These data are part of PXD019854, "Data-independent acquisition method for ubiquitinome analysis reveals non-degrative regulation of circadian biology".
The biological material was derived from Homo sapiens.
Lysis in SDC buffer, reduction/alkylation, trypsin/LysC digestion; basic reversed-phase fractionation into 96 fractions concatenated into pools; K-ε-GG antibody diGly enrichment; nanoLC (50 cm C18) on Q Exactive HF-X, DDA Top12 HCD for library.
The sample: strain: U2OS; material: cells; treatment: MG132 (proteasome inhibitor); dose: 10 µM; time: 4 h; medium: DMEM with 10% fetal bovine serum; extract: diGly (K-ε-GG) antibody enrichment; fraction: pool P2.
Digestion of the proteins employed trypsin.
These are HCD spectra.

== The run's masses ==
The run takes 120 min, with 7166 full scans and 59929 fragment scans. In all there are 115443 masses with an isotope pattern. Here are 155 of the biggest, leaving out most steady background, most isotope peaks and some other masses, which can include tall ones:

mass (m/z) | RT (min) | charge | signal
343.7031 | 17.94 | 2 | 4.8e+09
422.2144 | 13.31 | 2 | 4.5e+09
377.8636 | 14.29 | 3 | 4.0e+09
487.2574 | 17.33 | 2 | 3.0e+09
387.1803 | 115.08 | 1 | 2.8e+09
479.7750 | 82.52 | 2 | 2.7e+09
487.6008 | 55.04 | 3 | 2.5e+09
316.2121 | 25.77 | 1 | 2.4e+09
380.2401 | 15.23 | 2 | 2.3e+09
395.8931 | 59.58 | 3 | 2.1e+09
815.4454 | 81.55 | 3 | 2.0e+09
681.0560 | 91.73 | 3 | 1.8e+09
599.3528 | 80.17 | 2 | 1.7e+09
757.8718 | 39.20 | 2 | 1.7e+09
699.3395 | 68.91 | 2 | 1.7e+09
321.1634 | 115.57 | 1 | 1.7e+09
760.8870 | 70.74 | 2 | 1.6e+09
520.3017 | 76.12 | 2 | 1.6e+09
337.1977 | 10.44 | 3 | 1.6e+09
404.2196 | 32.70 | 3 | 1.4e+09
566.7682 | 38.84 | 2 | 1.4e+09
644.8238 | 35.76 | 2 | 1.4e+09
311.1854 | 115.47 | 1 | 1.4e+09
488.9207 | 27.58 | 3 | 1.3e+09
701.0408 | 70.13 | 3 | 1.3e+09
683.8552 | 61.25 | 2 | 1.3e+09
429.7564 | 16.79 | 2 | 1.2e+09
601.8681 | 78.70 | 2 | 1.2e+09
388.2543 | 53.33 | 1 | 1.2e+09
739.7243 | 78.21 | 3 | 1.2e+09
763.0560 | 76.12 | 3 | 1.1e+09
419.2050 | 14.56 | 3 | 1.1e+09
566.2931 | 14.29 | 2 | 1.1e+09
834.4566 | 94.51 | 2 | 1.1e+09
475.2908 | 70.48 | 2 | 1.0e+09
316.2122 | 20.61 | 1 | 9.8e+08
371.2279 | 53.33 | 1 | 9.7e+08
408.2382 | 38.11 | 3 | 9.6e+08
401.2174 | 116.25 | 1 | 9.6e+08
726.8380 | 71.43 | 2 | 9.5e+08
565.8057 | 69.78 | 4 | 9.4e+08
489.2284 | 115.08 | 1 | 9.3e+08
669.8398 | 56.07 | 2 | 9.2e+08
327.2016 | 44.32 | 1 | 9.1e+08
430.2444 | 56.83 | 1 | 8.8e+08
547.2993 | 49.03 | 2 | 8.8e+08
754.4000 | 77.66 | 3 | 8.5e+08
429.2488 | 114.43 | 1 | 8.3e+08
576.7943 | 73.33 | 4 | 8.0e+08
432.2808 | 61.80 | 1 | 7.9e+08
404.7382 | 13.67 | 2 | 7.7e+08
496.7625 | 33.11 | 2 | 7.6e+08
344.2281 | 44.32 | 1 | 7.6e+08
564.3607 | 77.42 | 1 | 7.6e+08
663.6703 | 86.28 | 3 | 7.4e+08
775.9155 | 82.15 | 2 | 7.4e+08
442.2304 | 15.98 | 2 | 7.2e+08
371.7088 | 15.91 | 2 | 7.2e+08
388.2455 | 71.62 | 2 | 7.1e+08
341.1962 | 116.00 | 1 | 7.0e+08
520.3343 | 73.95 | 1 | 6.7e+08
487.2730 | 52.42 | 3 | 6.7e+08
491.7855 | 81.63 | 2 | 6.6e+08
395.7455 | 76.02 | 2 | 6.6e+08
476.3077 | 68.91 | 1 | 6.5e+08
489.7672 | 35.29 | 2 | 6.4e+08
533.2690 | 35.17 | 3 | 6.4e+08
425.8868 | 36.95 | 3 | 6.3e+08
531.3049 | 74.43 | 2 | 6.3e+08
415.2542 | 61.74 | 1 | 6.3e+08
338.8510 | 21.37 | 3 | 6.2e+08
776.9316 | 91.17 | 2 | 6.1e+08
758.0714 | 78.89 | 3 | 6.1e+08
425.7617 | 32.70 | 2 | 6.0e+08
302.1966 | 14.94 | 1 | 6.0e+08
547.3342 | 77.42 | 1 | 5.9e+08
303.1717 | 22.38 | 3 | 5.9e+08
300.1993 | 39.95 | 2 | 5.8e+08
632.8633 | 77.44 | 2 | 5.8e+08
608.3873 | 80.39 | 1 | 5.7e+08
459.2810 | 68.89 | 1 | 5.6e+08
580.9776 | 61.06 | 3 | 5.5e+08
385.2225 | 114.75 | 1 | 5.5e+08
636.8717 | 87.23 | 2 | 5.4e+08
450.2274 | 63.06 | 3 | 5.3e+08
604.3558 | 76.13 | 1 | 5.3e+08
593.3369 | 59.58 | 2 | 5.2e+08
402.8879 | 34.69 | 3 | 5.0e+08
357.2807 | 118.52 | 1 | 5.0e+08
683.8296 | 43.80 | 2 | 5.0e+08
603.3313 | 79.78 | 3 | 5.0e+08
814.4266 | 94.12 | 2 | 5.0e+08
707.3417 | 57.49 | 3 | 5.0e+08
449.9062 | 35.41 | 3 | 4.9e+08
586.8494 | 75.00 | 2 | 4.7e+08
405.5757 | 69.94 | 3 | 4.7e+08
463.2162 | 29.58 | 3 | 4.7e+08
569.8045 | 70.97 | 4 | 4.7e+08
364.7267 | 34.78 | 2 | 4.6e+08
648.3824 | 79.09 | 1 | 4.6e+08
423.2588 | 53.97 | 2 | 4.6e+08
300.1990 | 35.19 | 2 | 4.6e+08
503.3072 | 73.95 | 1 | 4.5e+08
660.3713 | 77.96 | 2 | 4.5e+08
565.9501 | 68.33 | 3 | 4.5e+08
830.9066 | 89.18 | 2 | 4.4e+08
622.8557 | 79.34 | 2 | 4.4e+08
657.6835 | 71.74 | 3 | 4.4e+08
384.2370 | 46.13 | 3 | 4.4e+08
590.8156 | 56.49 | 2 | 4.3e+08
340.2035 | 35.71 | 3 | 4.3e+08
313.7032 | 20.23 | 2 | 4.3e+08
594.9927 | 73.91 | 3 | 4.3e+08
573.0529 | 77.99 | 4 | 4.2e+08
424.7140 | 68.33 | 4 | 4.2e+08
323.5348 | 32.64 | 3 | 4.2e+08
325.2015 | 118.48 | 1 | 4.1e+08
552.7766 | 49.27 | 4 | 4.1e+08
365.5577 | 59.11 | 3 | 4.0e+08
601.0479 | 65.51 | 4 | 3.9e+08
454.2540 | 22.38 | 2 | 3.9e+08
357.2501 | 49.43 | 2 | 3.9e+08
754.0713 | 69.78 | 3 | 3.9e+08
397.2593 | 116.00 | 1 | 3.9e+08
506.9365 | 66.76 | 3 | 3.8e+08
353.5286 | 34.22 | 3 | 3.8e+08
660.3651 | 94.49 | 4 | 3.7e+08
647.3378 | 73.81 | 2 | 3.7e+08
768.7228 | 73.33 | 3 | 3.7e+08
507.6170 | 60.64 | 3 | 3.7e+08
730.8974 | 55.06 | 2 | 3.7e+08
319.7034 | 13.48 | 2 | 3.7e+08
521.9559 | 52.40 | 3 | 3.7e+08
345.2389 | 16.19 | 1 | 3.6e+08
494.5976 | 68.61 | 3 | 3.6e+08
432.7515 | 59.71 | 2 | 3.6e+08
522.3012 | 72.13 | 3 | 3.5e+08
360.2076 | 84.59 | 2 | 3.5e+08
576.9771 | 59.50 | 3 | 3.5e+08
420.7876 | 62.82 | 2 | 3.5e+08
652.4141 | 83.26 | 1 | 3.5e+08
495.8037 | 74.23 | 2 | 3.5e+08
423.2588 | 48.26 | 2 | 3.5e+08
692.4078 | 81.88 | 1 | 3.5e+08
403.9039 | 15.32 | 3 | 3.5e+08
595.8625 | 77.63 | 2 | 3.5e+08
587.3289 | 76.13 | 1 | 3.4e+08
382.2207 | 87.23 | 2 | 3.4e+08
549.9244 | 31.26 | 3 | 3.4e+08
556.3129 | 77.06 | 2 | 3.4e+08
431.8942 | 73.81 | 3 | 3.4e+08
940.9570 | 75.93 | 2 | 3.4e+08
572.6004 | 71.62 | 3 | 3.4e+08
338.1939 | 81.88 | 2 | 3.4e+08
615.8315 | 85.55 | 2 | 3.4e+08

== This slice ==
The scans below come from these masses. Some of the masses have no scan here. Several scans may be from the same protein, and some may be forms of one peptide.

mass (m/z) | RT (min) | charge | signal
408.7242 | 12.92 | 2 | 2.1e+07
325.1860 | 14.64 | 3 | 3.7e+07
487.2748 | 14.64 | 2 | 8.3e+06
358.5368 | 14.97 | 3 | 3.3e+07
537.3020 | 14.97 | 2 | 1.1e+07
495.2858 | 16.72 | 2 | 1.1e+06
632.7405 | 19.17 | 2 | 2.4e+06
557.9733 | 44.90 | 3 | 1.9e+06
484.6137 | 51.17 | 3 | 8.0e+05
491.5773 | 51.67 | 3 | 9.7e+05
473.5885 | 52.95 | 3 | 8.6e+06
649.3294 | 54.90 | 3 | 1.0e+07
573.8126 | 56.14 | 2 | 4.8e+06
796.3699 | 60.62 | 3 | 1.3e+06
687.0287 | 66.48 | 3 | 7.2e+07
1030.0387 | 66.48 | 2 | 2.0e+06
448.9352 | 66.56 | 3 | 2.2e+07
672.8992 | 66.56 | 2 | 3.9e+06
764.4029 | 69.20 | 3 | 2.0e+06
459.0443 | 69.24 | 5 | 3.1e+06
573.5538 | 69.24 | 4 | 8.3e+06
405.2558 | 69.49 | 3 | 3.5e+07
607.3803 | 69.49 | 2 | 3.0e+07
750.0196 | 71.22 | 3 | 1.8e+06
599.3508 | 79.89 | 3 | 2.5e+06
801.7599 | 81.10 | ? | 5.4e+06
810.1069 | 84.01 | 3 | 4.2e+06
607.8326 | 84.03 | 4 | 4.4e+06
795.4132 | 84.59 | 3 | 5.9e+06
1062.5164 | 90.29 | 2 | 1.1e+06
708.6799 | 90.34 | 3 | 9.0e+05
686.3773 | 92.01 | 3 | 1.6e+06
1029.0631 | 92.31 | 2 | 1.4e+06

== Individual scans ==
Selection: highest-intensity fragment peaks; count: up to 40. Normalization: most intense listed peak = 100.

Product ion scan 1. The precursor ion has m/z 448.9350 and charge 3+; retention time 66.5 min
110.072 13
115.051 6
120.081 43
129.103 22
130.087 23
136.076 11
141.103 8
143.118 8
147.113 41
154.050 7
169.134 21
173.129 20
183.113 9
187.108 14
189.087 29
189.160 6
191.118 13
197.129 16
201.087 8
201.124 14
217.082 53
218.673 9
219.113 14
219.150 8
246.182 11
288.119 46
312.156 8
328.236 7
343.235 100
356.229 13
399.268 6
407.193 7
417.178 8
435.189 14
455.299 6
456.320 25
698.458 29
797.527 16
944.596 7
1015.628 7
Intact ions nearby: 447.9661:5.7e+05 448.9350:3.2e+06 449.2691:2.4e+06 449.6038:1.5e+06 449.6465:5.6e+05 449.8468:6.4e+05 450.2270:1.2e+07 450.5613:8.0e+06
Leading candidate: ISEAFVK[+114.0429]IPVK
Confidence: 99%
Runners-up: none close
Assigned peaks: 120.081 [imm F], 129.103 [y1-H2O], 130.087 [y1-NH3], 147.113 [y1], 169.134 [PV-CO internal], 173.129 [a2], 183.113 [b2-H2O], 189.087 [SE-CO internal], 191.118 [AF-CO internal], 197.129 [PV internal], 201.087 [EA internal], 201.124 [b2], 217.082 [SE internal], 219.113 [AF internal], 246.182 [y2], 288.119 [SEA internal], 312.156 [b3-H2O], 328.236 [K[+114.0429]I-CO internal], 343.235 [y3], 356.229 [K[+114.0429]I internal], 399.268 [y6^2], 435.189 [SEAF internal], 455.299 [VK[+114.0429]I internal], 456.320 [y4], 698.458 [y5], 797.527 [y6], 944.596 [y7], 1015.628 [y8]

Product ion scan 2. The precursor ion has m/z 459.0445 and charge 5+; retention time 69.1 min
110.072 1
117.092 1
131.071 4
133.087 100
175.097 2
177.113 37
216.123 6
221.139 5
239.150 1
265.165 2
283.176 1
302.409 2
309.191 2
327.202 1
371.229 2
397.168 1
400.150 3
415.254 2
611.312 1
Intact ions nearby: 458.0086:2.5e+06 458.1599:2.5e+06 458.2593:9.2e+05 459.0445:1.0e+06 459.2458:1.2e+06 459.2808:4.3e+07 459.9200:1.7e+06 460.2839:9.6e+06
Leading candidate: VLGVSDVITWNDIHHK[+114.0429]TSR
Confidence: 60%
Runners-up: none close
Assigned peaks: 110.072 [imm H], 611.312 [y9^2]

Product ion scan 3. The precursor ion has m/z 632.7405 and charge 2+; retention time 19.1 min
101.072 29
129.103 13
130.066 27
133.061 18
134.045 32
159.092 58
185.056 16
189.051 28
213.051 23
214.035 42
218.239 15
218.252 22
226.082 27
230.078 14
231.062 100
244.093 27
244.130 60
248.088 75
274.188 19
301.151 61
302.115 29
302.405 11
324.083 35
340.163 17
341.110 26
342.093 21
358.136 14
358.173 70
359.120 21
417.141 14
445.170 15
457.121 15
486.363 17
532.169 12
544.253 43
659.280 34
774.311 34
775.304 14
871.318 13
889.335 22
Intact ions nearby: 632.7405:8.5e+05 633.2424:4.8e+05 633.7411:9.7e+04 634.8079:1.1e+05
Leading candidate: K[+114.0429]DWDDDQND
Confidence: 99%
Runners-up: none close
Assigned peaks: 101.072 [imm Q], 134.045 [y1], 159.092 [imm W], 230.078 [y2-H2O], 231.062 [y2-NH3], 244.093 [DQ internal], 248.088 [y2], 302.115 [DW internal], 340.163 [b2-H2O], 358.136 [y3-H2O], 358.173 [b2], 359.120 [y3-NH3], 417.141 [DWD internal], 445.170 [b6^2], 532.169 [DWDD internal], 544.253 [b3], 659.280 [b4], 774.311 [b5], 871.318 [b6-H2O], 889.335 [b6]

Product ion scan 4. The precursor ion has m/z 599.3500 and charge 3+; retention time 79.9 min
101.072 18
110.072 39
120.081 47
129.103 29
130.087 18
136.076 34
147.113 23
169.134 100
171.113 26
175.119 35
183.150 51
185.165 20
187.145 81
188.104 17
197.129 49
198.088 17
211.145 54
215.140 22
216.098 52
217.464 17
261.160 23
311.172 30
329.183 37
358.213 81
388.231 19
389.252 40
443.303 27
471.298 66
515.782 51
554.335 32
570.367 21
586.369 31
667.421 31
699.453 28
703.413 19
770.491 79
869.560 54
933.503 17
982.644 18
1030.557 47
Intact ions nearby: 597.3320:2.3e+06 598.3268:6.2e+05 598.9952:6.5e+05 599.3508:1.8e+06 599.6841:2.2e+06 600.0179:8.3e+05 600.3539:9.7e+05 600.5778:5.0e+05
Leading candidate: PVPIFLVPTENSIK[+114.0429]K
Confidence: 99%
Runners-up: none close
Assigned peaks: 120.081 [imm F], 129.103 [y1-H2O], 130.087 [y1-NH3], 147.113 [y1], 169.134 [a2], 197.129 [b2], 358.213 [PIF internal], 389.252 [y2], 471.298 [PIFL internal], 515.782 [y8^2], 554.335 [b5], 570.367 [PIFLV internal], 667.421 [b6], 703.413 [y5], 933.503 [y7], 1030.557 [y8]

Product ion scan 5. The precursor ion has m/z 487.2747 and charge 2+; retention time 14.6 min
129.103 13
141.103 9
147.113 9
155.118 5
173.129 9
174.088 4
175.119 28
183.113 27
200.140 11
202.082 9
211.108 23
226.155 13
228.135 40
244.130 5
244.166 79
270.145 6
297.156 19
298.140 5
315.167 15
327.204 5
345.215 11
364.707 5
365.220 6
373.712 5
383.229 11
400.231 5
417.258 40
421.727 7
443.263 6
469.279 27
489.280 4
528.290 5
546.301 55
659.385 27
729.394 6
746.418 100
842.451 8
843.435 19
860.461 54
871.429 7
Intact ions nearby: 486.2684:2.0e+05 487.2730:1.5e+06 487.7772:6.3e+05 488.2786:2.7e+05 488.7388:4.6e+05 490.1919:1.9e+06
Leading candidate: INSIEK[+114.0429]R
Confidence: 98%
Runners-up: none close
Assigned peaks: 174.088 [NS-CO internal], 175.119 [y1], 200.140 [a2], 202.082 [NS internal], 211.108 [b2-NH3], 228.135 [b2], 297.156 [b3-H2O], 298.140 [b3-NH3], 315.167 [b3], 364.707 [y5-H2O^2], 373.712 [y5^2], 400.231 [y2-NH3], 417.258 [y2], 421.727 [y6-H2O^2], 528.290 [y3-H2O], 546.301 [y3], 659.385 [y4], 729.394 [y5-NH3], 746.418 [y5], 842.451 [y6-H2O], 843.435 [y6-NH3], 860.461 [y6]

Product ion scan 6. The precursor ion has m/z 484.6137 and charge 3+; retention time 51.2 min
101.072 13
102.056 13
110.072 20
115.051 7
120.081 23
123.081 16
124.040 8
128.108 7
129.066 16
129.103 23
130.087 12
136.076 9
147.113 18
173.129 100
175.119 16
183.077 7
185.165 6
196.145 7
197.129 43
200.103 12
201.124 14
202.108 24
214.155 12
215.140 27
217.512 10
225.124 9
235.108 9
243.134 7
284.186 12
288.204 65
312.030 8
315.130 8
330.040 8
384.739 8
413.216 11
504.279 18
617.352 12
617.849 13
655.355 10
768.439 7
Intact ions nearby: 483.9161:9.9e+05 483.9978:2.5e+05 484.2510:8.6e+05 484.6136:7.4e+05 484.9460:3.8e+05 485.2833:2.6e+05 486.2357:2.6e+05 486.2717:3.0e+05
Leading candidate: SIQIELLK[+114.0429]HEK
Confidence: 99%
Runners-up: none close
Assigned peaks: 101.072 [imm Q], 102.056 [imm E], 110.072 [imm H], 129.103 [y1-H2O], 130.087 [y1-NH3], 147.113 [y1], 173.129 [a2], 201.124 [b2], 413.216 [y3], 617.352 [y9-H2O^2], 617.849 [y9-NH3^2], 655.355 [y4], 768.439 [y5]

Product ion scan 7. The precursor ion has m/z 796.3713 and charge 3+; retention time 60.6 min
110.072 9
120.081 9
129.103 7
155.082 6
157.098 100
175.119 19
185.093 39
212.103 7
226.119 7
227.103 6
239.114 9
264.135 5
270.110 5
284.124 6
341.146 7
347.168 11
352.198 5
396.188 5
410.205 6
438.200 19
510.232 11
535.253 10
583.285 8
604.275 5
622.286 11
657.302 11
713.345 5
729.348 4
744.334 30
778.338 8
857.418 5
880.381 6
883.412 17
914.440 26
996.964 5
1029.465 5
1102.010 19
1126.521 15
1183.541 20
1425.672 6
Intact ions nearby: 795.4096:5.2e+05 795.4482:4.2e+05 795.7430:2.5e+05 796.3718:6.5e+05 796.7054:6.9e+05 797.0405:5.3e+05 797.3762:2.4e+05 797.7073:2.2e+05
Leading candidate: SPPGGPEPQDK[+114.0429]GPDGLSFYGDR
Confidence: 99%
Runners-up: none close
Assigned peaks: 120.081 [imm F], 155.082 [PG internal], 157.098 [a2], 175.119 [y1], 185.093 [b2], 212.103 [PGG internal], 226.119 [PQ internal], 227.103 [PE internal], 264.135 [b3-H2O], 270.110 [GPD internal], 284.124 [GPE internal], 341.146 [PQD internal], 347.168 [y3], 396.188 [b5], 438.200 [PGGPE internal], 510.232 [y4], 535.253 [PPGGPE internal], 583.285 [PQDK[+114.0429] internal], 604.275 [b7-H2O], 622.286 [b7], 657.302 [y5], 713.345 [y12^2], 744.334 [y6], 857.418 [y7], 883.412 [y15^2], 914.440 [y8], 1029.465 [y9], 1102.010 [y20^2], 1126.521 [y10], 1183.541 [y11], 1425.672 [y12]

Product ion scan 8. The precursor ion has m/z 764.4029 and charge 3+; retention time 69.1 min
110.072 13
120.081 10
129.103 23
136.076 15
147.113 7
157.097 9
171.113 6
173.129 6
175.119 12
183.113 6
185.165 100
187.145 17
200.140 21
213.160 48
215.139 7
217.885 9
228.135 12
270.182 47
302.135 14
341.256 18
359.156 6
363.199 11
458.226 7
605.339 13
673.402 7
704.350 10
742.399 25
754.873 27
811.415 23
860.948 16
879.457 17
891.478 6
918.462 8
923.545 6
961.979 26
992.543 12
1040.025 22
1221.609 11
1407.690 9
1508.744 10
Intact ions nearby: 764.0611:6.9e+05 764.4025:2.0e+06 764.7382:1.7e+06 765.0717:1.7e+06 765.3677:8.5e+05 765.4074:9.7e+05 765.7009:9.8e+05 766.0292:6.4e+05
Leading candidate: VLGVSDVITWNDIHHK[+114.0429]TSR
Confidence: 99%
Runners-up: none close
Assigned peaks: 110.072 [imm H], 129.103 [GV-CO internal], 157.097 [GV internal], 171.113 [LG internal], 175.119 [y1], 185.165 [a2], 187.145 [IT-CO internal], 213.160 [b2], 215.139 [IT internal], 270.182 [b3], 302.135 [VSD internal], 359.156 [GVSD internal], 363.199 [y3], 605.339 [y4], 704.350 [y10^2], 742.399 [y5], 754.873 [y11^2], 811.415 [y12^2], 860.948 [y13^2], 879.457 [y6], 918.462 [y14^2], 961.979 [y15^2], 992.543 [y7], 1040.025 [y17^2], 1221.609 [y9], 1407.690 [y10], 1508.744 [y11]

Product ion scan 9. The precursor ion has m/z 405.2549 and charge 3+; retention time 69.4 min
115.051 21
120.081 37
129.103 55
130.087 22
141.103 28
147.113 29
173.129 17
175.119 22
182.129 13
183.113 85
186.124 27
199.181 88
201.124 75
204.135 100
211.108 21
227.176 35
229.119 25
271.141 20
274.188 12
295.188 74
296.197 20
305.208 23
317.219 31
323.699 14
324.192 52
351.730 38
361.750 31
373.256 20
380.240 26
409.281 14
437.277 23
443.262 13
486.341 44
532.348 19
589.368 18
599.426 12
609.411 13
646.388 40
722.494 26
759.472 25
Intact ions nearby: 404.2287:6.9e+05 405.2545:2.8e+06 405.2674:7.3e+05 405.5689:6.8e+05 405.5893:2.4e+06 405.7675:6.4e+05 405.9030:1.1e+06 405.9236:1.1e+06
Leading candidate: EVLLLK[+114.0429]SLGK
Confidence: 99%
Runners-up: none close
Assigned peaks: 129.103 [y1-H2O], 130.087 [y1-NH3], 147.113 [y1], 186.124 [y2-H2O], 201.124 [a2], 204.135 [y2], 211.108 [b2-H2O], 229.119 [b2], 317.219 [y3], 323.699 [y5^2], 324.192 [b3-H2O], 380.240 [y6^2], 437.277 [b4-H2O], 443.262 [LK[+114.0429]S internal], 646.388 [y5], 759.472 [y6]

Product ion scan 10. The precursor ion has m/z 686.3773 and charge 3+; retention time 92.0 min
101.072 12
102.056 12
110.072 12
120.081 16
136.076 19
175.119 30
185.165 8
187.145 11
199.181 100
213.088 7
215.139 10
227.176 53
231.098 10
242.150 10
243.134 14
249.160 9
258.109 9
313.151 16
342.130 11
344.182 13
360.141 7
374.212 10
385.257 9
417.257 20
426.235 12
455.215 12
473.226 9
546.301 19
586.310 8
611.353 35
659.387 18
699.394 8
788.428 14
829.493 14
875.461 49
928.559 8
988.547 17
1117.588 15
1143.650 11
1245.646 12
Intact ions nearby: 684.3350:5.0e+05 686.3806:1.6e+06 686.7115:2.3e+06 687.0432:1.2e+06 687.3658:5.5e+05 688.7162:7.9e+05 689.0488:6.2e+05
Leading candidate: LLETELLQEISEIEK[+114.0429]R
Confidence: 99%
Runners-up: none close
Assigned peaks: 101.072 [imm Q], 102.056 [imm E], 175.119 [y1], 199.181 [a2], 213.088 [ET-H2O internal], 215.139 [LE-CO internal], 227.176 [b2], 231.098 [ET internal], 242.150 [LQ internal], 243.134 [LE internal], 258.109 [QE internal], 342.130 [ETE-H2O internal], 344.182 [LET internal], 360.141 [ETE internal], 417.257 [y2], 473.226 [LETE internal], 546.301 [y3], 586.310 [b5], 659.387 [y4], 699.394 [b6], 788.428 [y5], 875.461 [y6], 988.547 [y7], 1117.588 [y8], 1245.646 [y9]

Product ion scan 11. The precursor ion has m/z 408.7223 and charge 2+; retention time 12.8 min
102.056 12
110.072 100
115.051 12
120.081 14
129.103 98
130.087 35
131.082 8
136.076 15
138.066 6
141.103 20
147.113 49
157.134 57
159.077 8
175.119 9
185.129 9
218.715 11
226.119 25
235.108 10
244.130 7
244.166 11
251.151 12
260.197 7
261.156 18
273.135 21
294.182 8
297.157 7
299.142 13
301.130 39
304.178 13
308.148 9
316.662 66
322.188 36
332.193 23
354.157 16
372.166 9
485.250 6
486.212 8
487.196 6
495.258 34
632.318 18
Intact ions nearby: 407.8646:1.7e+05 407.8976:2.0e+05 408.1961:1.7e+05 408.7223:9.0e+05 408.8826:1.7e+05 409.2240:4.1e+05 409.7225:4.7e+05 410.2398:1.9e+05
Leading candidate: ALHYANK
Confidence: 98%
Runners-up: none close
Assigned peaks: 110.072 [imm H], 129.103 [y1-H2O], 130.087 [y1-NH3], 136.076 [imm Y], 147.113 [y1], 157.134 [a2], 185.129 [b2], 235.108 [YA internal], 244.130 [y2-NH3], 251.151 [LH internal], 261.156 [y2], 273.135 [HY-CO internal], 301.130 [HY internal], 304.178 [b3-H2O], 308.148 [y5-NH3^2], 316.662 [y5^2], 322.188 [b3], 332.193 [y3], 372.166 [HYA internal], 485.250 [b4], 486.212 [HYAN internal], 495.258 [y4], 632.318 [y5]

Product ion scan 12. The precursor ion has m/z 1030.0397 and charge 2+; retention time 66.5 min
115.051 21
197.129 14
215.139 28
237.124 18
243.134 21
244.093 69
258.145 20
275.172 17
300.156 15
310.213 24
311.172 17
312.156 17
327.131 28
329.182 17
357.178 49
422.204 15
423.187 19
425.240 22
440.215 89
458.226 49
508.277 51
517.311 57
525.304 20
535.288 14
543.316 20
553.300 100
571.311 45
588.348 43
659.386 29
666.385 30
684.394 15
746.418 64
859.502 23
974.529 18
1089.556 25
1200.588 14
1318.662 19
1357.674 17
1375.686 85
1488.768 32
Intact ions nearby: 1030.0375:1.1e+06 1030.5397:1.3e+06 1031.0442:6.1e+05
Leading candidate: GGELTLLGTQDDISAAK[+114.0429]QK
Confidence: 99%
Runners-up: none close
Assigned peaks: 115.051 [b2], 197.129 [LT-H2O internal], 215.139 [LT internal], 243.134 [EL internal], 244.093 [b3], 258.145 [y2-NH3], 275.172 [y2], 300.156 [GEL internal], 329.182 [a4], 357.178 [b4], 440.215 [b5-H2O], 458.226 [b5], 517.311 [y3], 543.316 [a6], 553.300 [b6-H2O], 571.311 [b6], 588.348 [y4], 659.386 [y5], 666.385 [b7-H2O], 684.394 [b7], 746.418 [y6], 859.502 [y7], 974.529 [y8], 1089.556 [y9], 1200.588 [b12], 1318.662 [y11], 1357.674 [y12-H2O], 1375.686 [y12], 1488.768 [y13]

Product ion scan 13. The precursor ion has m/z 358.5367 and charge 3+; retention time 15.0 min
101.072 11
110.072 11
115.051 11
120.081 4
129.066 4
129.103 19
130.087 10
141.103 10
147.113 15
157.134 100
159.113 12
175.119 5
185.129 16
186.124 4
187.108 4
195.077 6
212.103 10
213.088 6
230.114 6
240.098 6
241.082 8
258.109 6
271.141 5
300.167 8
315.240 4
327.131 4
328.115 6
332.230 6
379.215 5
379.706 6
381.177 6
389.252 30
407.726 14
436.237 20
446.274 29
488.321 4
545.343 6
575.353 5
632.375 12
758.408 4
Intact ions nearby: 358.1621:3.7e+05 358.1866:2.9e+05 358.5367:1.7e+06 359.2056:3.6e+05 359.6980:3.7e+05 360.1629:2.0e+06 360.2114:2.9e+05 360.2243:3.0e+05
Leading candidate: AIQESVGK[+114.0429]K
Confidence: 99%
Runners-up: none close
Assigned peaks: 101.072 [imm Q], 129.103 [y1-H2O], 130.087 [y1-NH3], 147.113 [y1], 157.134 [a2], 159.113 [SV-CO internal], 185.129 [b2], 187.108 [SV internal], 230.114 [QE-CO internal], 240.098 [QE-H2O internal], 258.109 [QE internal], 300.167 [GK[+114.0429] internal], 389.252 [y2], 436.237 [y7-H2O^2], 446.274 [y3], 545.343 [y4], 632.375 [y5]

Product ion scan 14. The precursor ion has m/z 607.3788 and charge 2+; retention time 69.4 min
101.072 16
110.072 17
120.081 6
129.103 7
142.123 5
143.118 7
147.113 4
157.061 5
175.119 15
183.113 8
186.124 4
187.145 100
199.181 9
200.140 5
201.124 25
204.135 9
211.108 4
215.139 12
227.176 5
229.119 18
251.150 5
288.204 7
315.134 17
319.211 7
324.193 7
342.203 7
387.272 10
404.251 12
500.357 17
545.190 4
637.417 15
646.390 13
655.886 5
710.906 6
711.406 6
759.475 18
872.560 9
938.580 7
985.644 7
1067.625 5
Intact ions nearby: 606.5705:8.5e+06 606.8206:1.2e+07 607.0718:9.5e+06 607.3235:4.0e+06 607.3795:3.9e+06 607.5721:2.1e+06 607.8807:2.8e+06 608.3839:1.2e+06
The same neutral mass as scan 9, in a different charge state and at about the same time. Shared peaks include that scan's b2, y1, y2, y5 and y6.
Leading candidate: EVLLLK[+114.0429]SLGK
Confidence: 99%
Runners-up: none close
Assigned peaks: 129.103 [y1-H2O], 147.113 [y1], 186.124 [y2-H2O], 201.124 [a2], 204.135 [y2], 211.108 [b2-H2O], 229.119 [b2], 324.193 [b3-H2O], 342.203 [b3], 404.251 [y4], 646.390 [y5], 759.475 [y6], 872.560 [y7], 985.644 [y8]

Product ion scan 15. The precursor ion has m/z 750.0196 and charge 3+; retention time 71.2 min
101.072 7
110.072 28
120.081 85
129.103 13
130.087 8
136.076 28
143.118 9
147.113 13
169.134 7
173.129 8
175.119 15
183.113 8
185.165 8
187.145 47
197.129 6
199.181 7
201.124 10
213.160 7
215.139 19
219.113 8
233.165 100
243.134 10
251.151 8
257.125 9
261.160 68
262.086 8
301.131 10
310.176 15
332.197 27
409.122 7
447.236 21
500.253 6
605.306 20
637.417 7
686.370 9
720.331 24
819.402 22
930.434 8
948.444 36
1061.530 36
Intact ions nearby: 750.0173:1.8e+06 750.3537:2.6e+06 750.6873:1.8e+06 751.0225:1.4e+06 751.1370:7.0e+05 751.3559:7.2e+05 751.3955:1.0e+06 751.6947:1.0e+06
Leading candidate: LFAANYM[+15.9949]M[+15.9949]NVIEVDSAHYK
Confidence: 99%
Runners-up: none close
Assigned peaks: 110.072 [imm H], 120.081 [imm F], 129.103 [y1-H2O], 130.087 [y1-NH3], 136.076 [imm Y], 147.113 [y1], 185.165 [VI-CO internal], 213.160 [VI internal], 215.139 [IE-CO internal], 219.113 [FA internal], 233.165 [a2], 243.134 [IE internal], 257.125 [AAN internal], 261.160 [b2], 262.086 [M[+15.9949]N internal], 301.131 [HY internal], 310.176 [y2], 332.197 [b3], 409.122 [M[+15.9949]M[+15.9949]N internal], 447.236 [y3], 500.253 [b5-NH3], 605.306 [y5], 720.331 [y6], 819.402 [y7], 930.434 [y8-H2O], 948.444 [y8], 1061.530 [y9]

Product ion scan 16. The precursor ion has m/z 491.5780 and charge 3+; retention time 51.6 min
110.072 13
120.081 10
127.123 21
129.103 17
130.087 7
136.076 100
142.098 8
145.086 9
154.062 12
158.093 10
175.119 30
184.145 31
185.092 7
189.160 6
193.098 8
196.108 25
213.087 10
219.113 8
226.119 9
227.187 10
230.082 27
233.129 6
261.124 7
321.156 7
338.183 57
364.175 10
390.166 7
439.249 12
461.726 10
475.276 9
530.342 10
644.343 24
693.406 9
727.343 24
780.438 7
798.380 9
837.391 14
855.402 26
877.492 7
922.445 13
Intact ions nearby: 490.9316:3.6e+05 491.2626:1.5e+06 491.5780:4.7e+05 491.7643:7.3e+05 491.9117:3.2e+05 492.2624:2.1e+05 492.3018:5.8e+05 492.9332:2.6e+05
Leading candidate: YGYPDPSYLK[+114.0429]R
Confidence: 99%
Runners-up: none close
Assigned peaks: 136.076 [imm Y], 158.093 [y1-NH3], 175.119 [y1], 193.098 [a2], 439.249 [y6^2], 530.342 [y3], 693.406 [y4], 780.438 [y5], 877.492 [y6]

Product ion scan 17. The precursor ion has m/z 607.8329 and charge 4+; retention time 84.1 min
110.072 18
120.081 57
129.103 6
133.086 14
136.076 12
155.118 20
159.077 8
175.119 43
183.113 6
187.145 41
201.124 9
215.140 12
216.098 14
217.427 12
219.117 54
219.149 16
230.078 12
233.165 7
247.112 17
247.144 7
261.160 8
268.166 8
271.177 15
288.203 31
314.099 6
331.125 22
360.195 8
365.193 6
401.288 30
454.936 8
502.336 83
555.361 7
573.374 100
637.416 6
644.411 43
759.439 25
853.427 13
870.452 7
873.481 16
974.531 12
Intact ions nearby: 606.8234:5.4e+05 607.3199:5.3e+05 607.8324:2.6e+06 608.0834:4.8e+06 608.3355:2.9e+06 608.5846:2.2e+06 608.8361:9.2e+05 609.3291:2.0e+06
Leading candidate: M[+15.9949]VINHLEK[+114.0429]LFVTNDAATILR
Confidence: 99%
Runners-up: none close
Assigned peaks: 110.072 [imm H], 120.081 [imm F], 175.119 [y1], 183.113 [b2-CH4SO], 187.145 [TI-CO internal], 201.124 [VT internal], 215.140 [TI internal], 216.098 [TN internal], 219.117 [a2], 219.149 [FV-CO internal], 230.078 [ND internal], 233.165 [LF-CO internal], 247.112 [b2], 247.144 [FV internal], 261.160 [LF internal], 271.177 [y2-NH3], 288.203 [y2], 331.125 [TND internal], 360.195 [b3], 365.193 [INH internal], 401.288 [y3], 502.336 [y4], 555.361 [y5-H2O], 573.374 [y5], 644.411 [y6], 759.439 [y7], 853.427 [b7], 873.481 [y8], 974.531 [y9]

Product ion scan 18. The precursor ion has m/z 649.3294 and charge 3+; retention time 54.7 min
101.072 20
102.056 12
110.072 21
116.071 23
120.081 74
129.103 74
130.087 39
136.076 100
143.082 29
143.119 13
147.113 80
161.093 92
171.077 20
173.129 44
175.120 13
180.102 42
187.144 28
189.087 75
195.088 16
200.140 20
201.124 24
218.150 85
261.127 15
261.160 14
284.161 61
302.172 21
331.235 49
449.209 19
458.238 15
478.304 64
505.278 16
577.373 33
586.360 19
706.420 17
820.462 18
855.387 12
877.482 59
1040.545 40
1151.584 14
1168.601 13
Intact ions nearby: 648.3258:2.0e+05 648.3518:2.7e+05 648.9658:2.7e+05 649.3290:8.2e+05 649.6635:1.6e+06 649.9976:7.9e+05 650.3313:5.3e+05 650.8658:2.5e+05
Leading candidate: TSIM[+15.9949]SK[+114.0429]QYGNEVFLAK
Confidence: 99%
Runners-up: none close
Assigned peaks: 101.072 [imm Q], 102.056 [imm E], 120.081 [imm F], 129.103 [y1-H2O], 130.087 [y1-NH3], 136.076 [imm Y], 147.113 [y1], 161.093 [a2], 171.077 [b2-H2O], 189.087 [b2], 200.140 [y2-H2O], 201.124 [y2-NH3], 218.150 [y2], 261.127 [IM[+15.9949] internal], 261.160 [FL internal], 284.161 [b3-H2O], 302.172 [b3], 331.235 [y3], 449.209 [b4], 458.238 [SK[+114.0429]Q internal], 478.304 [y4], 577.373 [y5], 706.420 [y6], 820.462 [y7], 877.482 [y8], 1040.545 [y9], 1151.584 [y10-NH3], 1168.601 [y10]

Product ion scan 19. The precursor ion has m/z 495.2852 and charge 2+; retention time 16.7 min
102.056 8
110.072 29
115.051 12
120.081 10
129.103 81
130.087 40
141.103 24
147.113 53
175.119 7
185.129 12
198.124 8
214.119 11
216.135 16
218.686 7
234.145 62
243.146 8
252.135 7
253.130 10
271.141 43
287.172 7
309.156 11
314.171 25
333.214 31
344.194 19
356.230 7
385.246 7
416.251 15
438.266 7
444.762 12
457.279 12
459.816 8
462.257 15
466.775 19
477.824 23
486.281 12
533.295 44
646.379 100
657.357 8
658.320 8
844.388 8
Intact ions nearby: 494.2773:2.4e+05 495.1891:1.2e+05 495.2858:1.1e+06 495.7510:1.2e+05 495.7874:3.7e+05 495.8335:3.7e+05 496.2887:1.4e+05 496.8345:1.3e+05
Leading candidate: TK[+114.0429]LAEVSK
Confidence: 99%
Runners-up: none close
Assigned peaks: 102.056 [imm E], 129.103 [y1-H2O], 130.087 [y1-NH3], 147.113 [y1], 185.129 [LA internal], 216.135 [y2-H2O], 234.145 [y2], 314.171 [LAE internal], 333.214 [y3], 344.194 [b2], 356.230 [K[+114.0429]L internal], 444.762 [y7^2], 457.279 [b3], 462.257 [y4], 486.281 [parent-H2O^2], 533.295 [y5], 646.379 [y6], 657.357 [b5]

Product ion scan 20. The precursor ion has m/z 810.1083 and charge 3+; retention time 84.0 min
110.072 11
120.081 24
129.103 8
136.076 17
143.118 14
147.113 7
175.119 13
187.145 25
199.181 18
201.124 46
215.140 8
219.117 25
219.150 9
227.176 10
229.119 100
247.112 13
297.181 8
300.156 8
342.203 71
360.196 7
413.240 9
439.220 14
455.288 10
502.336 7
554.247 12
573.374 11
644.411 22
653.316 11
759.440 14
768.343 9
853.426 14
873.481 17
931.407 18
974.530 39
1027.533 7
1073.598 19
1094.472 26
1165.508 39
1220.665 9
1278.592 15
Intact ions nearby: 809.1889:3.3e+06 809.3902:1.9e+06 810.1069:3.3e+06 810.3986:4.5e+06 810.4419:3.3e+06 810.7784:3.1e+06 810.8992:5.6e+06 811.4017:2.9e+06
The same neutral mass as scan 17, at another charge and at about the same time. Recurring here: scan 17's b7, y1, y4, y5, y6, y7, y8 and y9.
Leading candidate: M[+15.9949]VINHLEK[+114.0429]LFVTNDAATILR
Confidence: 99%
Runners-up: none close
Assigned peaks: 110.072 [imm H], 120.081 [imm F], 175.119 [y1], 219.117 [a2], 247.112 [b2], 360.196 [b3], 502.336 [y4], 573.374 [y5], 644.411 [y6], 759.440 [y7], 853.426 [b7], 873.481 [y8], 974.530 [y9], 1073.598 [y10], 1220.665 [y11]
Looks chimeric with: DLLIAYYDVDYEK [z=2] - 147.113 [y1], 229.119 [b2], 342.203 [b3], 439.220 [y3], 455.288 [b4], 554.247 [y4], 653.316 [y5], 768.343 [y6], 931.407 [y7], 1094.472 [y8], 1165.508 [y9], 1278.592 [y10]

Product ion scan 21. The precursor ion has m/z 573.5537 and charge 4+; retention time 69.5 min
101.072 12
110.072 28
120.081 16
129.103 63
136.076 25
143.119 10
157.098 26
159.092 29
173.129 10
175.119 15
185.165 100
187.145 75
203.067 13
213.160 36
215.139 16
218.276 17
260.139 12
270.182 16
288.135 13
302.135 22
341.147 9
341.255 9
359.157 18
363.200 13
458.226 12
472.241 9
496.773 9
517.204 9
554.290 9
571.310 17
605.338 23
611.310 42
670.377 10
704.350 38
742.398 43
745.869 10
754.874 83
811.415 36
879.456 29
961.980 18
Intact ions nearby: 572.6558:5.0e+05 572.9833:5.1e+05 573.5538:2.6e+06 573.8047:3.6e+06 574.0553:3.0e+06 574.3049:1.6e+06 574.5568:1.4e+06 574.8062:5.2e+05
The same neutral mass as scan 8, at another charge and at about the same time. Recurring here: scan 8's y3, y4, y5, y6, y10^2, y11^2, y12^2 and y15^2.
Leading candidate: VLGVSDVITWNDIHHK[+114.0429]TSR
Confidence: 99%
Runners-up: none close
Assigned peaks: 110.072 [imm H], 129.103 [GV-CO internal], 157.098 [GV internal], 159.092 [imm W], 175.119 [y1], 185.165 [a2], 187.145 [IT-CO internal], 203.067 [SD internal], 213.160 [b2], 215.139 [IT internal], 260.139 [TW-CO internal], 270.182 [b3], 288.135 [TW internal], 302.135 [VSD internal], 359.157 [GVSD internal], 363.200 [y3], 496.773 [y7^2], 517.204 [TWND internal], 554.290 [y8^2], 571.310 [b6], 605.338 [y4], 611.310 [y9^2], 670.377 [b7], 704.350 [y10^2], 742.398 [y5], 745.869 [y11-H2O^2], 754.874 [y11^2], 811.415 [y12^2], 879.456 [y6], 961.980 [y15^2]

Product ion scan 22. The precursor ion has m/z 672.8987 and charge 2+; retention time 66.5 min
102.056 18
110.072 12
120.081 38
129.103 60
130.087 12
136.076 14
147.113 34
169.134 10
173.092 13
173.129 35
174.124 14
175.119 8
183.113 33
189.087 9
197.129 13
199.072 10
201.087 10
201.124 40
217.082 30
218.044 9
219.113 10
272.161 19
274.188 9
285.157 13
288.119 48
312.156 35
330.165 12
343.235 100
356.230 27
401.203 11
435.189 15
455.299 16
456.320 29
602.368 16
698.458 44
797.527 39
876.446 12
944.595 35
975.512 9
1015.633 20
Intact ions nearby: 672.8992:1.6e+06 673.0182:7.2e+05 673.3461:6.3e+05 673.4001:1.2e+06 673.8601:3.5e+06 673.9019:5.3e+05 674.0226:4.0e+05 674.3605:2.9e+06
Same neutral mass as scan 1, in a different charge state and at about the same time. Recurring here: that scan's b2, y1, y3, y4, y5, y6, y7 and y8.
Leading candidate: ISEAFVK[+114.0429]IPVK
Confidence: 99%
Runners-up: none close
Assigned peaks: 102.056 [imm E], 120.081 [imm F], 129.103 [y1-H2O], 130.087 [y1-NH3], 147.113 [y1], 169.134 [PV-CO internal], 173.092 [EA-CO internal], 173.129 [a2], 183.113 [b2-H2O], 189.087 [SE-CO internal], 197.129 [PV internal], 199.072 [SE-H2O internal], 201.087 [EA internal], 201.124 [b2], 217.082 [SE internal], 219.113 [AF internal], 288.119 [SEA internal], 312.156 [b3-H2O], 330.165 [b3], 343.235 [y3], 356.230 [K[+114.0429]I internal], 401.203 [b4], 435.189 [SEAF internal], 455.299 [VK[+114.0429]I internal], 456.320 [y4], 602.368 [FVK[+114.0429]I internal], 698.458 [y5], 797.527 [y6], 944.595 [y7], 1015.633 [y8]

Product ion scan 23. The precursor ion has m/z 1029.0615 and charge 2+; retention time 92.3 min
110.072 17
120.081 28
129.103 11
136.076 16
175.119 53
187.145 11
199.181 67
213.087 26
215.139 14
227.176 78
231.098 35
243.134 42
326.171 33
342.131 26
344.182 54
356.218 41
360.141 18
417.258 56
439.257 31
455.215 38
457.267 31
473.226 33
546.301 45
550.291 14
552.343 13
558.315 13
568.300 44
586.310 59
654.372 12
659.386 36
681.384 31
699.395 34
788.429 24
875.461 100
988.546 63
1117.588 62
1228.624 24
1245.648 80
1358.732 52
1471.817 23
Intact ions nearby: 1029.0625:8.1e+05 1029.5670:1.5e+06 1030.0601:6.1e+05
Same neutral mass as scan 10, in a different charge state and at about the same time. Recurring here: scan 10's y2, y3, y4, y5, y6, y7, y8 and y9.
Leading candidate: LLETELLQEISEIEK[+114.0429]R
Confidence: 99%
Runners-up: none close
Assigned peaks: 175.119 [y1], 199.181 [a2], 213.087 [ET-H2O internal], 215.139 [LE-CO internal], 227.176 [b2], 231.098 [ET internal], 243.134 [LE internal], 326.171 [LET-H2O internal], 342.131 [ETE-H2O internal], 344.182 [LET internal], 356.218 [b3], 360.141 [ETE internal], 417.258 [y2], 439.257 [b4-H2O], 457.267 [b4], 473.226 [LETE internal], 546.301 [y3], 550.291 [y8-H2O^2], 558.315 [a5], 568.300 [b5-H2O], 586.310 [b5], 659.386 [y4], 681.384 [b6-H2O], 699.395 [b6], 788.429 [y5], 875.461 [y6], 988.546 [y7], 1117.588 [y8], 1228.624 [y9-NH3], 1245.648 [y9], 1358.732 [y10], 1471.817 [y11]

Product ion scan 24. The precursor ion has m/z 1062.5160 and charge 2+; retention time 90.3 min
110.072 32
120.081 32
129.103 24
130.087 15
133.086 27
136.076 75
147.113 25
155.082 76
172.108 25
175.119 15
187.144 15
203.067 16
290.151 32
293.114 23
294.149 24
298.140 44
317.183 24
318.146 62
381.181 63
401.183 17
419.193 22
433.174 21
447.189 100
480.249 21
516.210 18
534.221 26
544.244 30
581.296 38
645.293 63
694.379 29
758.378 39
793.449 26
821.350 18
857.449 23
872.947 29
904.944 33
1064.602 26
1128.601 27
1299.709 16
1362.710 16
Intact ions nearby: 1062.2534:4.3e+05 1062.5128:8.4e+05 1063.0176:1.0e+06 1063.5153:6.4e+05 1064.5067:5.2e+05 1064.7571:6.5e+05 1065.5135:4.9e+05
Leading candidate: DSLPGYESFGTIVITYSM[+15.9949]K
Confidence: 99%
Runners-up: none close
Assigned peaks: 120.081 [imm F], 129.103 [y1-H2O], 130.087 [y1-NH3], 136.076 [imm Y], 147.113 [y1], 155.082 [PG internal], 203.067 [b2], 293.114 [YE internal], 294.149 [y2], 298.140 [b3-H2O], 317.183 [y3-CH4SO], 318.146 [PGY internal], 381.181 [y3], 447.189 [PGYE internal], 480.249 [y4-CH4SO], 534.221 [PGYES internal], 544.244 [y4], 581.296 [y5-CH4SO], 645.293 [y5], 694.379 [y6-CH4SO], 758.378 [y6], 793.449 [y7-CH4SO], 857.449 [y7], 872.947 [y16-CH4SO^2], 904.944 [y16^2], 1064.602 [y10-CH4SO], 1128.601 [y10], 1362.710 [y12]

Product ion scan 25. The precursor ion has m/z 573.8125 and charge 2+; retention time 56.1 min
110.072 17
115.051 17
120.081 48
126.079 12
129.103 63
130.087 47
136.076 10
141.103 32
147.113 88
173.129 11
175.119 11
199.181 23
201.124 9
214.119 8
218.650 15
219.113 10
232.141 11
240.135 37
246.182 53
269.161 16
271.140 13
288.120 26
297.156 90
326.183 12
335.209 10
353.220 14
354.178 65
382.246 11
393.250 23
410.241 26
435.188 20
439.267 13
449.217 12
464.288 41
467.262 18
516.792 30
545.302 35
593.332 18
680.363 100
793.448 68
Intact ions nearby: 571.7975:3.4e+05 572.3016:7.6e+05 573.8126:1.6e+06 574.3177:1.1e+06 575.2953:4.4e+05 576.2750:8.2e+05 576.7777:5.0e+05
Leading candidate: [-17.0265]-QK[+114.0429]ISEAFVK
Confidence: 99%
Runners-up: none close
Assigned peaks: 120.081 [imm F], 129.103 [y1-H2O], 130.087 [y1-NH3], 147.113 [y1], 173.129 [IS-CO internal], 201.124 [IS internal], 219.113 [AF internal], 246.182 [y2], 288.120 [SEA internal], 326.183 [a2], 354.178 [b2], 393.250 [y3], 435.188 [SEAF internal], 439.267 [a3], 464.288 [y4], 467.262 [b3], 593.332 [y5], 680.363 [y6], 793.448 [y7]

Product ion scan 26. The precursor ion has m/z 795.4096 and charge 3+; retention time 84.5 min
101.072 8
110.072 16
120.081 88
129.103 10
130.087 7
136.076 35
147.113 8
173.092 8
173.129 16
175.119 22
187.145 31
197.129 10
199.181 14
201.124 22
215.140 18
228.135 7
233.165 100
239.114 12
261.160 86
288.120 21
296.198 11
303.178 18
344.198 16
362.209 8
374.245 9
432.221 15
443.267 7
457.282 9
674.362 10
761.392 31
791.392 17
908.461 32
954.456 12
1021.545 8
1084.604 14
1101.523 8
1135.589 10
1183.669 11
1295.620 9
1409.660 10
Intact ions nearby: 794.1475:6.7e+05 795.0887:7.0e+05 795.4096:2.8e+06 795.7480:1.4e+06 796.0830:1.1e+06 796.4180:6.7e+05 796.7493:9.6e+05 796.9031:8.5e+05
Leading candidate: IFLTVTADLNC[+57.0215]NLFSK[+114.0429]EQR selected as M+1
Confidence: 99%
Runners-up: none close
Assigned peaks: 101.072 [imm Q], 120.081 [imm F], 173.092 [TA internal], 173.129 [TV-CO internal], 175.119 [y1], 187.145 [LT-CO internal], 197.129 [LT-H2O internal], 201.124 [TV internal], 215.140 [LT internal], 228.135 [LN internal], 233.165 [a2], 261.160 [b2], 288.120 [TAD internal], 303.178 [y2], 344.198 [FLT-H2O internal], 362.209 [FLT internal], 374.245 [b3], 432.221 [y3], 457.282 [b4-H2O], 674.362 [y4], 761.392 [y5], 908.461 [y6], 1021.545 [y7], 1135.589 [y8], 1295.620 [y9], 1409.660 [y10]

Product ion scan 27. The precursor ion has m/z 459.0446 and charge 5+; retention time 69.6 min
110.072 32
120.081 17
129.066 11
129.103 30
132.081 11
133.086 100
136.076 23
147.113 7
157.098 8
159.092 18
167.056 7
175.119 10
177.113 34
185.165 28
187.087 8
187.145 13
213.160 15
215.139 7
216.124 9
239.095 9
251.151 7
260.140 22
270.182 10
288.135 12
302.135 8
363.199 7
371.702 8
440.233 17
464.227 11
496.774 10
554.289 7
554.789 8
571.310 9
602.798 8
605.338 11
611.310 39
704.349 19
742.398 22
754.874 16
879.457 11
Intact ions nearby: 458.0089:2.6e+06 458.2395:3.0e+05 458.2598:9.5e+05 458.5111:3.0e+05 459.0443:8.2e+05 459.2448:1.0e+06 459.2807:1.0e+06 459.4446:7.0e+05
Same neutral mass as scan 8, in a different charge state and at about the same time. Shared peaks include scan 8's b3, y1, y3, y4, y5, y6, y10^2 and y11^2.
Leading candidate: VLGVSDVITWNDIHHK[+114.0429]TSR
Confidence: 99%
Runners-up: none close
Assigned peaks: 110.072 [imm H], 129.103 [GV-CO internal], 157.098 [GV internal], 159.092 [imm W], 175.119 [y1], 185.165 [a2], 187.145 [IT-CO internal], 213.160 [b2], 215.139 [IT internal], 251.151 [IH internal], 260.140 [TW-CO internal], 270.182 [b3], 288.135 [TW internal], 302.135 [VSD internal], 363.199 [y3], 371.702 [y5^2], 440.233 [y6^2], 496.774 [y7^2], 554.289 [y8^2], 554.789 [y8^2+i], 571.310 [b6], 602.798 [y9-NH3^2], 605.338 [y4], 611.310 [y9^2], 704.349 [y10^2], 742.398 [y5], 754.874 [y11^2], 879.457 [y6]

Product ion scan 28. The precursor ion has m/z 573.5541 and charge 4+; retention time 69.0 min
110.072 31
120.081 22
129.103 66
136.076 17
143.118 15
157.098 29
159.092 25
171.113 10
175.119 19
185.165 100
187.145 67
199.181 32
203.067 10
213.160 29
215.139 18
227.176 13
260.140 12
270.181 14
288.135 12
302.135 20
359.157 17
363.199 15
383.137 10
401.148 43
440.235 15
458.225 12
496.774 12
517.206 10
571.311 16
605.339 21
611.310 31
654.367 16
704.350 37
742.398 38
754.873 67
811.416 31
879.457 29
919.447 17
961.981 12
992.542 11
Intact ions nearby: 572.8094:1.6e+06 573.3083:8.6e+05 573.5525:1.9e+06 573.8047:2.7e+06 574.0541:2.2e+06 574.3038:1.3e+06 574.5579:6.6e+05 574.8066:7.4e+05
The same neutral mass as scan 8, at another charge and at about the same time. Recurring here: that scan's y4, y5, y6, y7, y10^2, y11^2, y12^2 and y15^2.
Leading candidate: VLGVSDVITWNDIHHK[+114.0429]TSR
Confidence: 99%
Runners-up: none close
Assigned peaks: 110.072 [imm H], 129.103 [GV-CO internal], 143.118 [LG-CO internal], 157.098 [GV internal], 159.092 [imm W], 171.113 [LG internal], 175.119 [y1], 185.165 [a2], 187.145 [IT-CO internal], 203.067 [SD internal], 213.160 [b2], 215.139 [IT internal], 260.140 [TW-CO internal], 270.181 [b3], 288.135 [TW internal], 302.135 [VSD internal], 359.157 [GVSD internal], 363.199 [y3], 440.235 [y6^2], 496.774 [y7^2], 517.206 [TWND internal], 571.311 [b6], 605.339 [y4], 611.310 [y9^2], 704.350 [y10^2], 742.398 [y5], 754.873 [y11^2], 811.416 [y12^2], 879.457 [y6], 961.981 [y15^2], 992.542 [y7]

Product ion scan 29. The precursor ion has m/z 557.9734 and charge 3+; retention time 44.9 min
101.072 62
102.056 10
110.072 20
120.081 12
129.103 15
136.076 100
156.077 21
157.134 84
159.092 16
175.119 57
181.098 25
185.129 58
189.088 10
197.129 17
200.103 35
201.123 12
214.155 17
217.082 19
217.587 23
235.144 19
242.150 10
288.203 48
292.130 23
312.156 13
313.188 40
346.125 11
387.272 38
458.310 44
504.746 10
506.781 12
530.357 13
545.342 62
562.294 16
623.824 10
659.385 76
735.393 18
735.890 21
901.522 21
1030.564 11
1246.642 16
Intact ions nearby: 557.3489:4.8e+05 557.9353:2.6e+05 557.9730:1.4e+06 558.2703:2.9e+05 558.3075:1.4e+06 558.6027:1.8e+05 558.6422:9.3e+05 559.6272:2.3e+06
Leading candidate: LAQLSEEK[+114.0429]NSAVLR
Confidence: 99%
Runners-up: none close
Assigned peaks: 101.072 [imm Q], 102.056 [imm E], 157.134 [a2], 175.119 [y1], 185.129 [b2], 189.088 [SE-CO internal], 200.103 [AQ internal], 201.123 [LS internal], 214.155 [QL-CO internal], 217.082 [SE internal], 242.150 [QL internal], 288.203 [y2], 313.188 [b3], 346.125 [SEE internal], 387.272 [y3], 458.310 [y4], 506.781 [y8-H2O^2], 545.342 [y5], 623.824 [y10^2], 659.385 [y6], 735.393 [y12-H2O^2], 735.890 [y12-NH3^2], 901.522 [y7], 1030.564 [y8], 1246.642 [y10]

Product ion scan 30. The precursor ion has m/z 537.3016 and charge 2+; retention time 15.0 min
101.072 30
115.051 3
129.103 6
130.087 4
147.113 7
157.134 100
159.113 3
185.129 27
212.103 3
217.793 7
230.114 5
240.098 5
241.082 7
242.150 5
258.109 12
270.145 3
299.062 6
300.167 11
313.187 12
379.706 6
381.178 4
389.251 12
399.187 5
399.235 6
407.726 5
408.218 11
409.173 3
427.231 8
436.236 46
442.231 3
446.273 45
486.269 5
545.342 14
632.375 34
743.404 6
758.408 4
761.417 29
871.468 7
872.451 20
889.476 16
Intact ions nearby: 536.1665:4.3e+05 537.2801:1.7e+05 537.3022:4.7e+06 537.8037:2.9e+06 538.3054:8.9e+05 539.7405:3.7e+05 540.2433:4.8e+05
The same neutral mass as scan 13, at another charge and at about the same time. The peaks in common include scan 13's b2, y1, y2, y3, y4 and y5.
Leading candidate: AIQESVGK[+114.0429]K
Confidence: 99%
Runners-up: none close
Assigned peaks: 101.072 [imm Q], 129.103 [y1-H2O], 130.087 [y1-NH3], 147.113 [y1], 157.134 [a2], 185.129 [b2], 230.114 [QE-CO internal], 240.098 [QE-H2O internal], 242.150 [IQ internal], 258.109 [QE internal], 300.167 [GK[+114.0429] internal], 313.187 [b3], 389.251 [y2], 399.235 [VGK[+114.0429] internal], 436.236 [y7-H2O^2], 442.231 [b4], 446.273 [y3], 486.269 [SVGK[+114.0429] internal], 545.342 [y4], 632.375 [y5], 743.404 [y6-H2O], 761.417 [y6], 871.468 [y7-H2O], 872.451 [y7-NH3], 889.476 [y7]

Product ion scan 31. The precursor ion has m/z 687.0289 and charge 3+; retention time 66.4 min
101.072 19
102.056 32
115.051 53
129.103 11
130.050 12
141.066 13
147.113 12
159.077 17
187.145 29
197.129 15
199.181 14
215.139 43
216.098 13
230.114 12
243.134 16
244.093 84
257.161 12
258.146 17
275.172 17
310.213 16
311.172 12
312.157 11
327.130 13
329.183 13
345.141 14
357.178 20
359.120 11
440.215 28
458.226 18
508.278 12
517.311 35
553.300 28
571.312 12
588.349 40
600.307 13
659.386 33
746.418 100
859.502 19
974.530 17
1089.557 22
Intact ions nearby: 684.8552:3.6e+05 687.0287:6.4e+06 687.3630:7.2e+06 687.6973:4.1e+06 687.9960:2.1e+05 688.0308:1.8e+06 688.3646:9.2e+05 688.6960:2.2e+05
The same neutral mass as scan 12, in a different charge state and at about the same time. Recurring here: that scan's y2, y3, y4, y5, y6, y7, y8 and y9.
Leading candidate: GGELTLLGTQDDISAAK[+114.0429]QK
Confidence: 99%
Runners-up: none close
Assigned peaks: 101.072 [imm Q], 102.056 [imm E], 115.051 [b2], 129.103 [y1-H2O], 141.066 [GT-H2O internal], 147.113 [y1], 159.077 [GT internal], 187.145 [LT-CO internal], 197.129 [LT-H2O internal], 215.139 [LT internal], 216.098 [a3], 230.114 [TQ internal], 243.134 [EL internal], 244.093 [b3], 257.161 [y2-H2O], 258.146 [y2-NH3], 275.172 [y2], 327.130 [TQD-H2O internal], 329.183 [a4], 345.141 [TQD internal], 357.178 [b4], 359.120 [QDD internal], 440.215 [b5-H2O], 458.226 [b5], 517.311 [y3], 553.300 [b6-H2O], 571.312 [b6], 588.349 [y4], 600.307 [y10-H2O^2], 659.386 [y5], 746.418 [y6], 859.502 [y7], 974.530 [y8], 1089.557 [y9]

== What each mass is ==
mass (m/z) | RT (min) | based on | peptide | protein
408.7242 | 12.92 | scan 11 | ALHYANK | CCT8
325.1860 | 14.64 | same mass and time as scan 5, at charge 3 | INSIEK[+114.0429]R | DTX3L
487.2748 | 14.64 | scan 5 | INSIEK[+114.0429]R | DTX3L
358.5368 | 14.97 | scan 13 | AIQESVGK[+114.0429]K | CARD10
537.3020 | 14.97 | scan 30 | AIQESVGK[+114.0429]K | CARD10
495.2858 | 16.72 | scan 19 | TK[+114.0429]LAEVSK | LRRCC1
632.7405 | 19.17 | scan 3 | K[+114.0429]DWDDDQND | CCT8
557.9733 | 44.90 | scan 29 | LAQLSEEK[+114.0429]NSAVLR | CARD10
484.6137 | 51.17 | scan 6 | SIQIELLK[+114.0429]HEK | LRRCC1
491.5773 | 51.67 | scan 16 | YGYPDPSYLK[+114.0429]R | DTX3L
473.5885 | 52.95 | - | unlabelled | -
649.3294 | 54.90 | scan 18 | TSIM[+15.9949]SK[+114.0429]QYGNEVFLAK | CCT8
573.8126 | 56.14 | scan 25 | [-17.0265]-QK[+114.0429]ISEAFVK | DTX3L
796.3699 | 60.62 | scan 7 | SPPGGPEPQDK[+114.0429]GPDGLSFYGDR | CARD10
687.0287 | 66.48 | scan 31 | GGELTLLGTQDDISAAK[+114.0429]QK | DTX3L
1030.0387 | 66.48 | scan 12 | GGELTLLGTQDDISAAK[+114.0429]QK | DTX3L
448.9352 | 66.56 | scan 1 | ISEAFVK[+114.0429]IPVK | DTX3L
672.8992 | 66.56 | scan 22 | ISEAFVK[+114.0429]IPVK | DTX3L
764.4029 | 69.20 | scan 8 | VLGVSDVITWNDIHHK[+114.0429]TSR | DTX3L
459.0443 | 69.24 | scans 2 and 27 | VLGVSDVITWNDIHHK[+114.0429]TSR | DTX3L
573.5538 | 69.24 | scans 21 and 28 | VLGVSDVITWNDIHHK[+114.0429]TSR | DTX3L
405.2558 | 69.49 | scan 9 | EVLLLK[+114.0429]SLGK | DTX3L
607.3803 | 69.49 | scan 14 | EVLLLK[+114.0429]SLGK | DTX3L
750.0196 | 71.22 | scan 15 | LFAANYM[+15.9949]M[+15.9949]NVIEVDSAHYK | DTX3L
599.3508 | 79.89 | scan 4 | PVPIFLVPTENSIK[+114.0429]K | DTX3L
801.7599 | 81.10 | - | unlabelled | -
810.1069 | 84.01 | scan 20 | M[+15.9949]VINHLEK[+114.0429]LFVTNDAATILR | CCT8
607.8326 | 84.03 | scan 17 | M[+15.9949]VINHLEK[+114.0429]LFVTNDAATILR | CCT8
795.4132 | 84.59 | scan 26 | IFLTVTADLNC[+57.0215]NLFSK[+114.0429]EQR selected as M+1 | DTX3L
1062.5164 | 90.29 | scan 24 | DSLPGYESFGTIVITYSM[+15.9949]K | DTX3L
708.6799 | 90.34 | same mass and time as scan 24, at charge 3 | DSLPGYESFGTIVITYSM[+15.9949]K | DTX3L
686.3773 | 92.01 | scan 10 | LLETELLQEISEIEK[+114.0429]R | DTX3L
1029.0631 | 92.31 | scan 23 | LLETELLQEISEIEK[+114.0429]R | DTX3L

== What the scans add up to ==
- Scans 1, 4, 5, 8, 9, 10, 12, 14, 15, 16, 21, 22, 23, 24, 25, 26, 27, 28 and 31: 12 peptides of E3 ubiquitin-protein ligase DTX3L (DTX3L, Q8TDB6). These scans cover residues 81-95, 134-152, 254-260, 338-402, 451-460, 622-640, 694-712 and 719-729 of its 740 residues. Scan 2 may belong here too.
- Scans 3, 11, 17, 18 and 20: 4 peptides of T-complex protein 1 subunit theta (CCT8, P50990). These scans cover residues 55-74, 166-181, 301-307 and 540-548 of its 548 residues.
- Scans 6 and 19: 2 peptides of Leucine-rich repeat and coiled-coil domain-containing protein 1 (LRRCC1, Q9C099). These scans cover residues 701-708 and 735-745 of its 1032 residues.
- Scans 7, 13, 29 and 30: 3 peptides of Caspase recruitment domain-containing protein 10 (CARD10, Q9BWT7). These scans cover residues 213-226, 606-627 and 910-918 of its 1032 residues.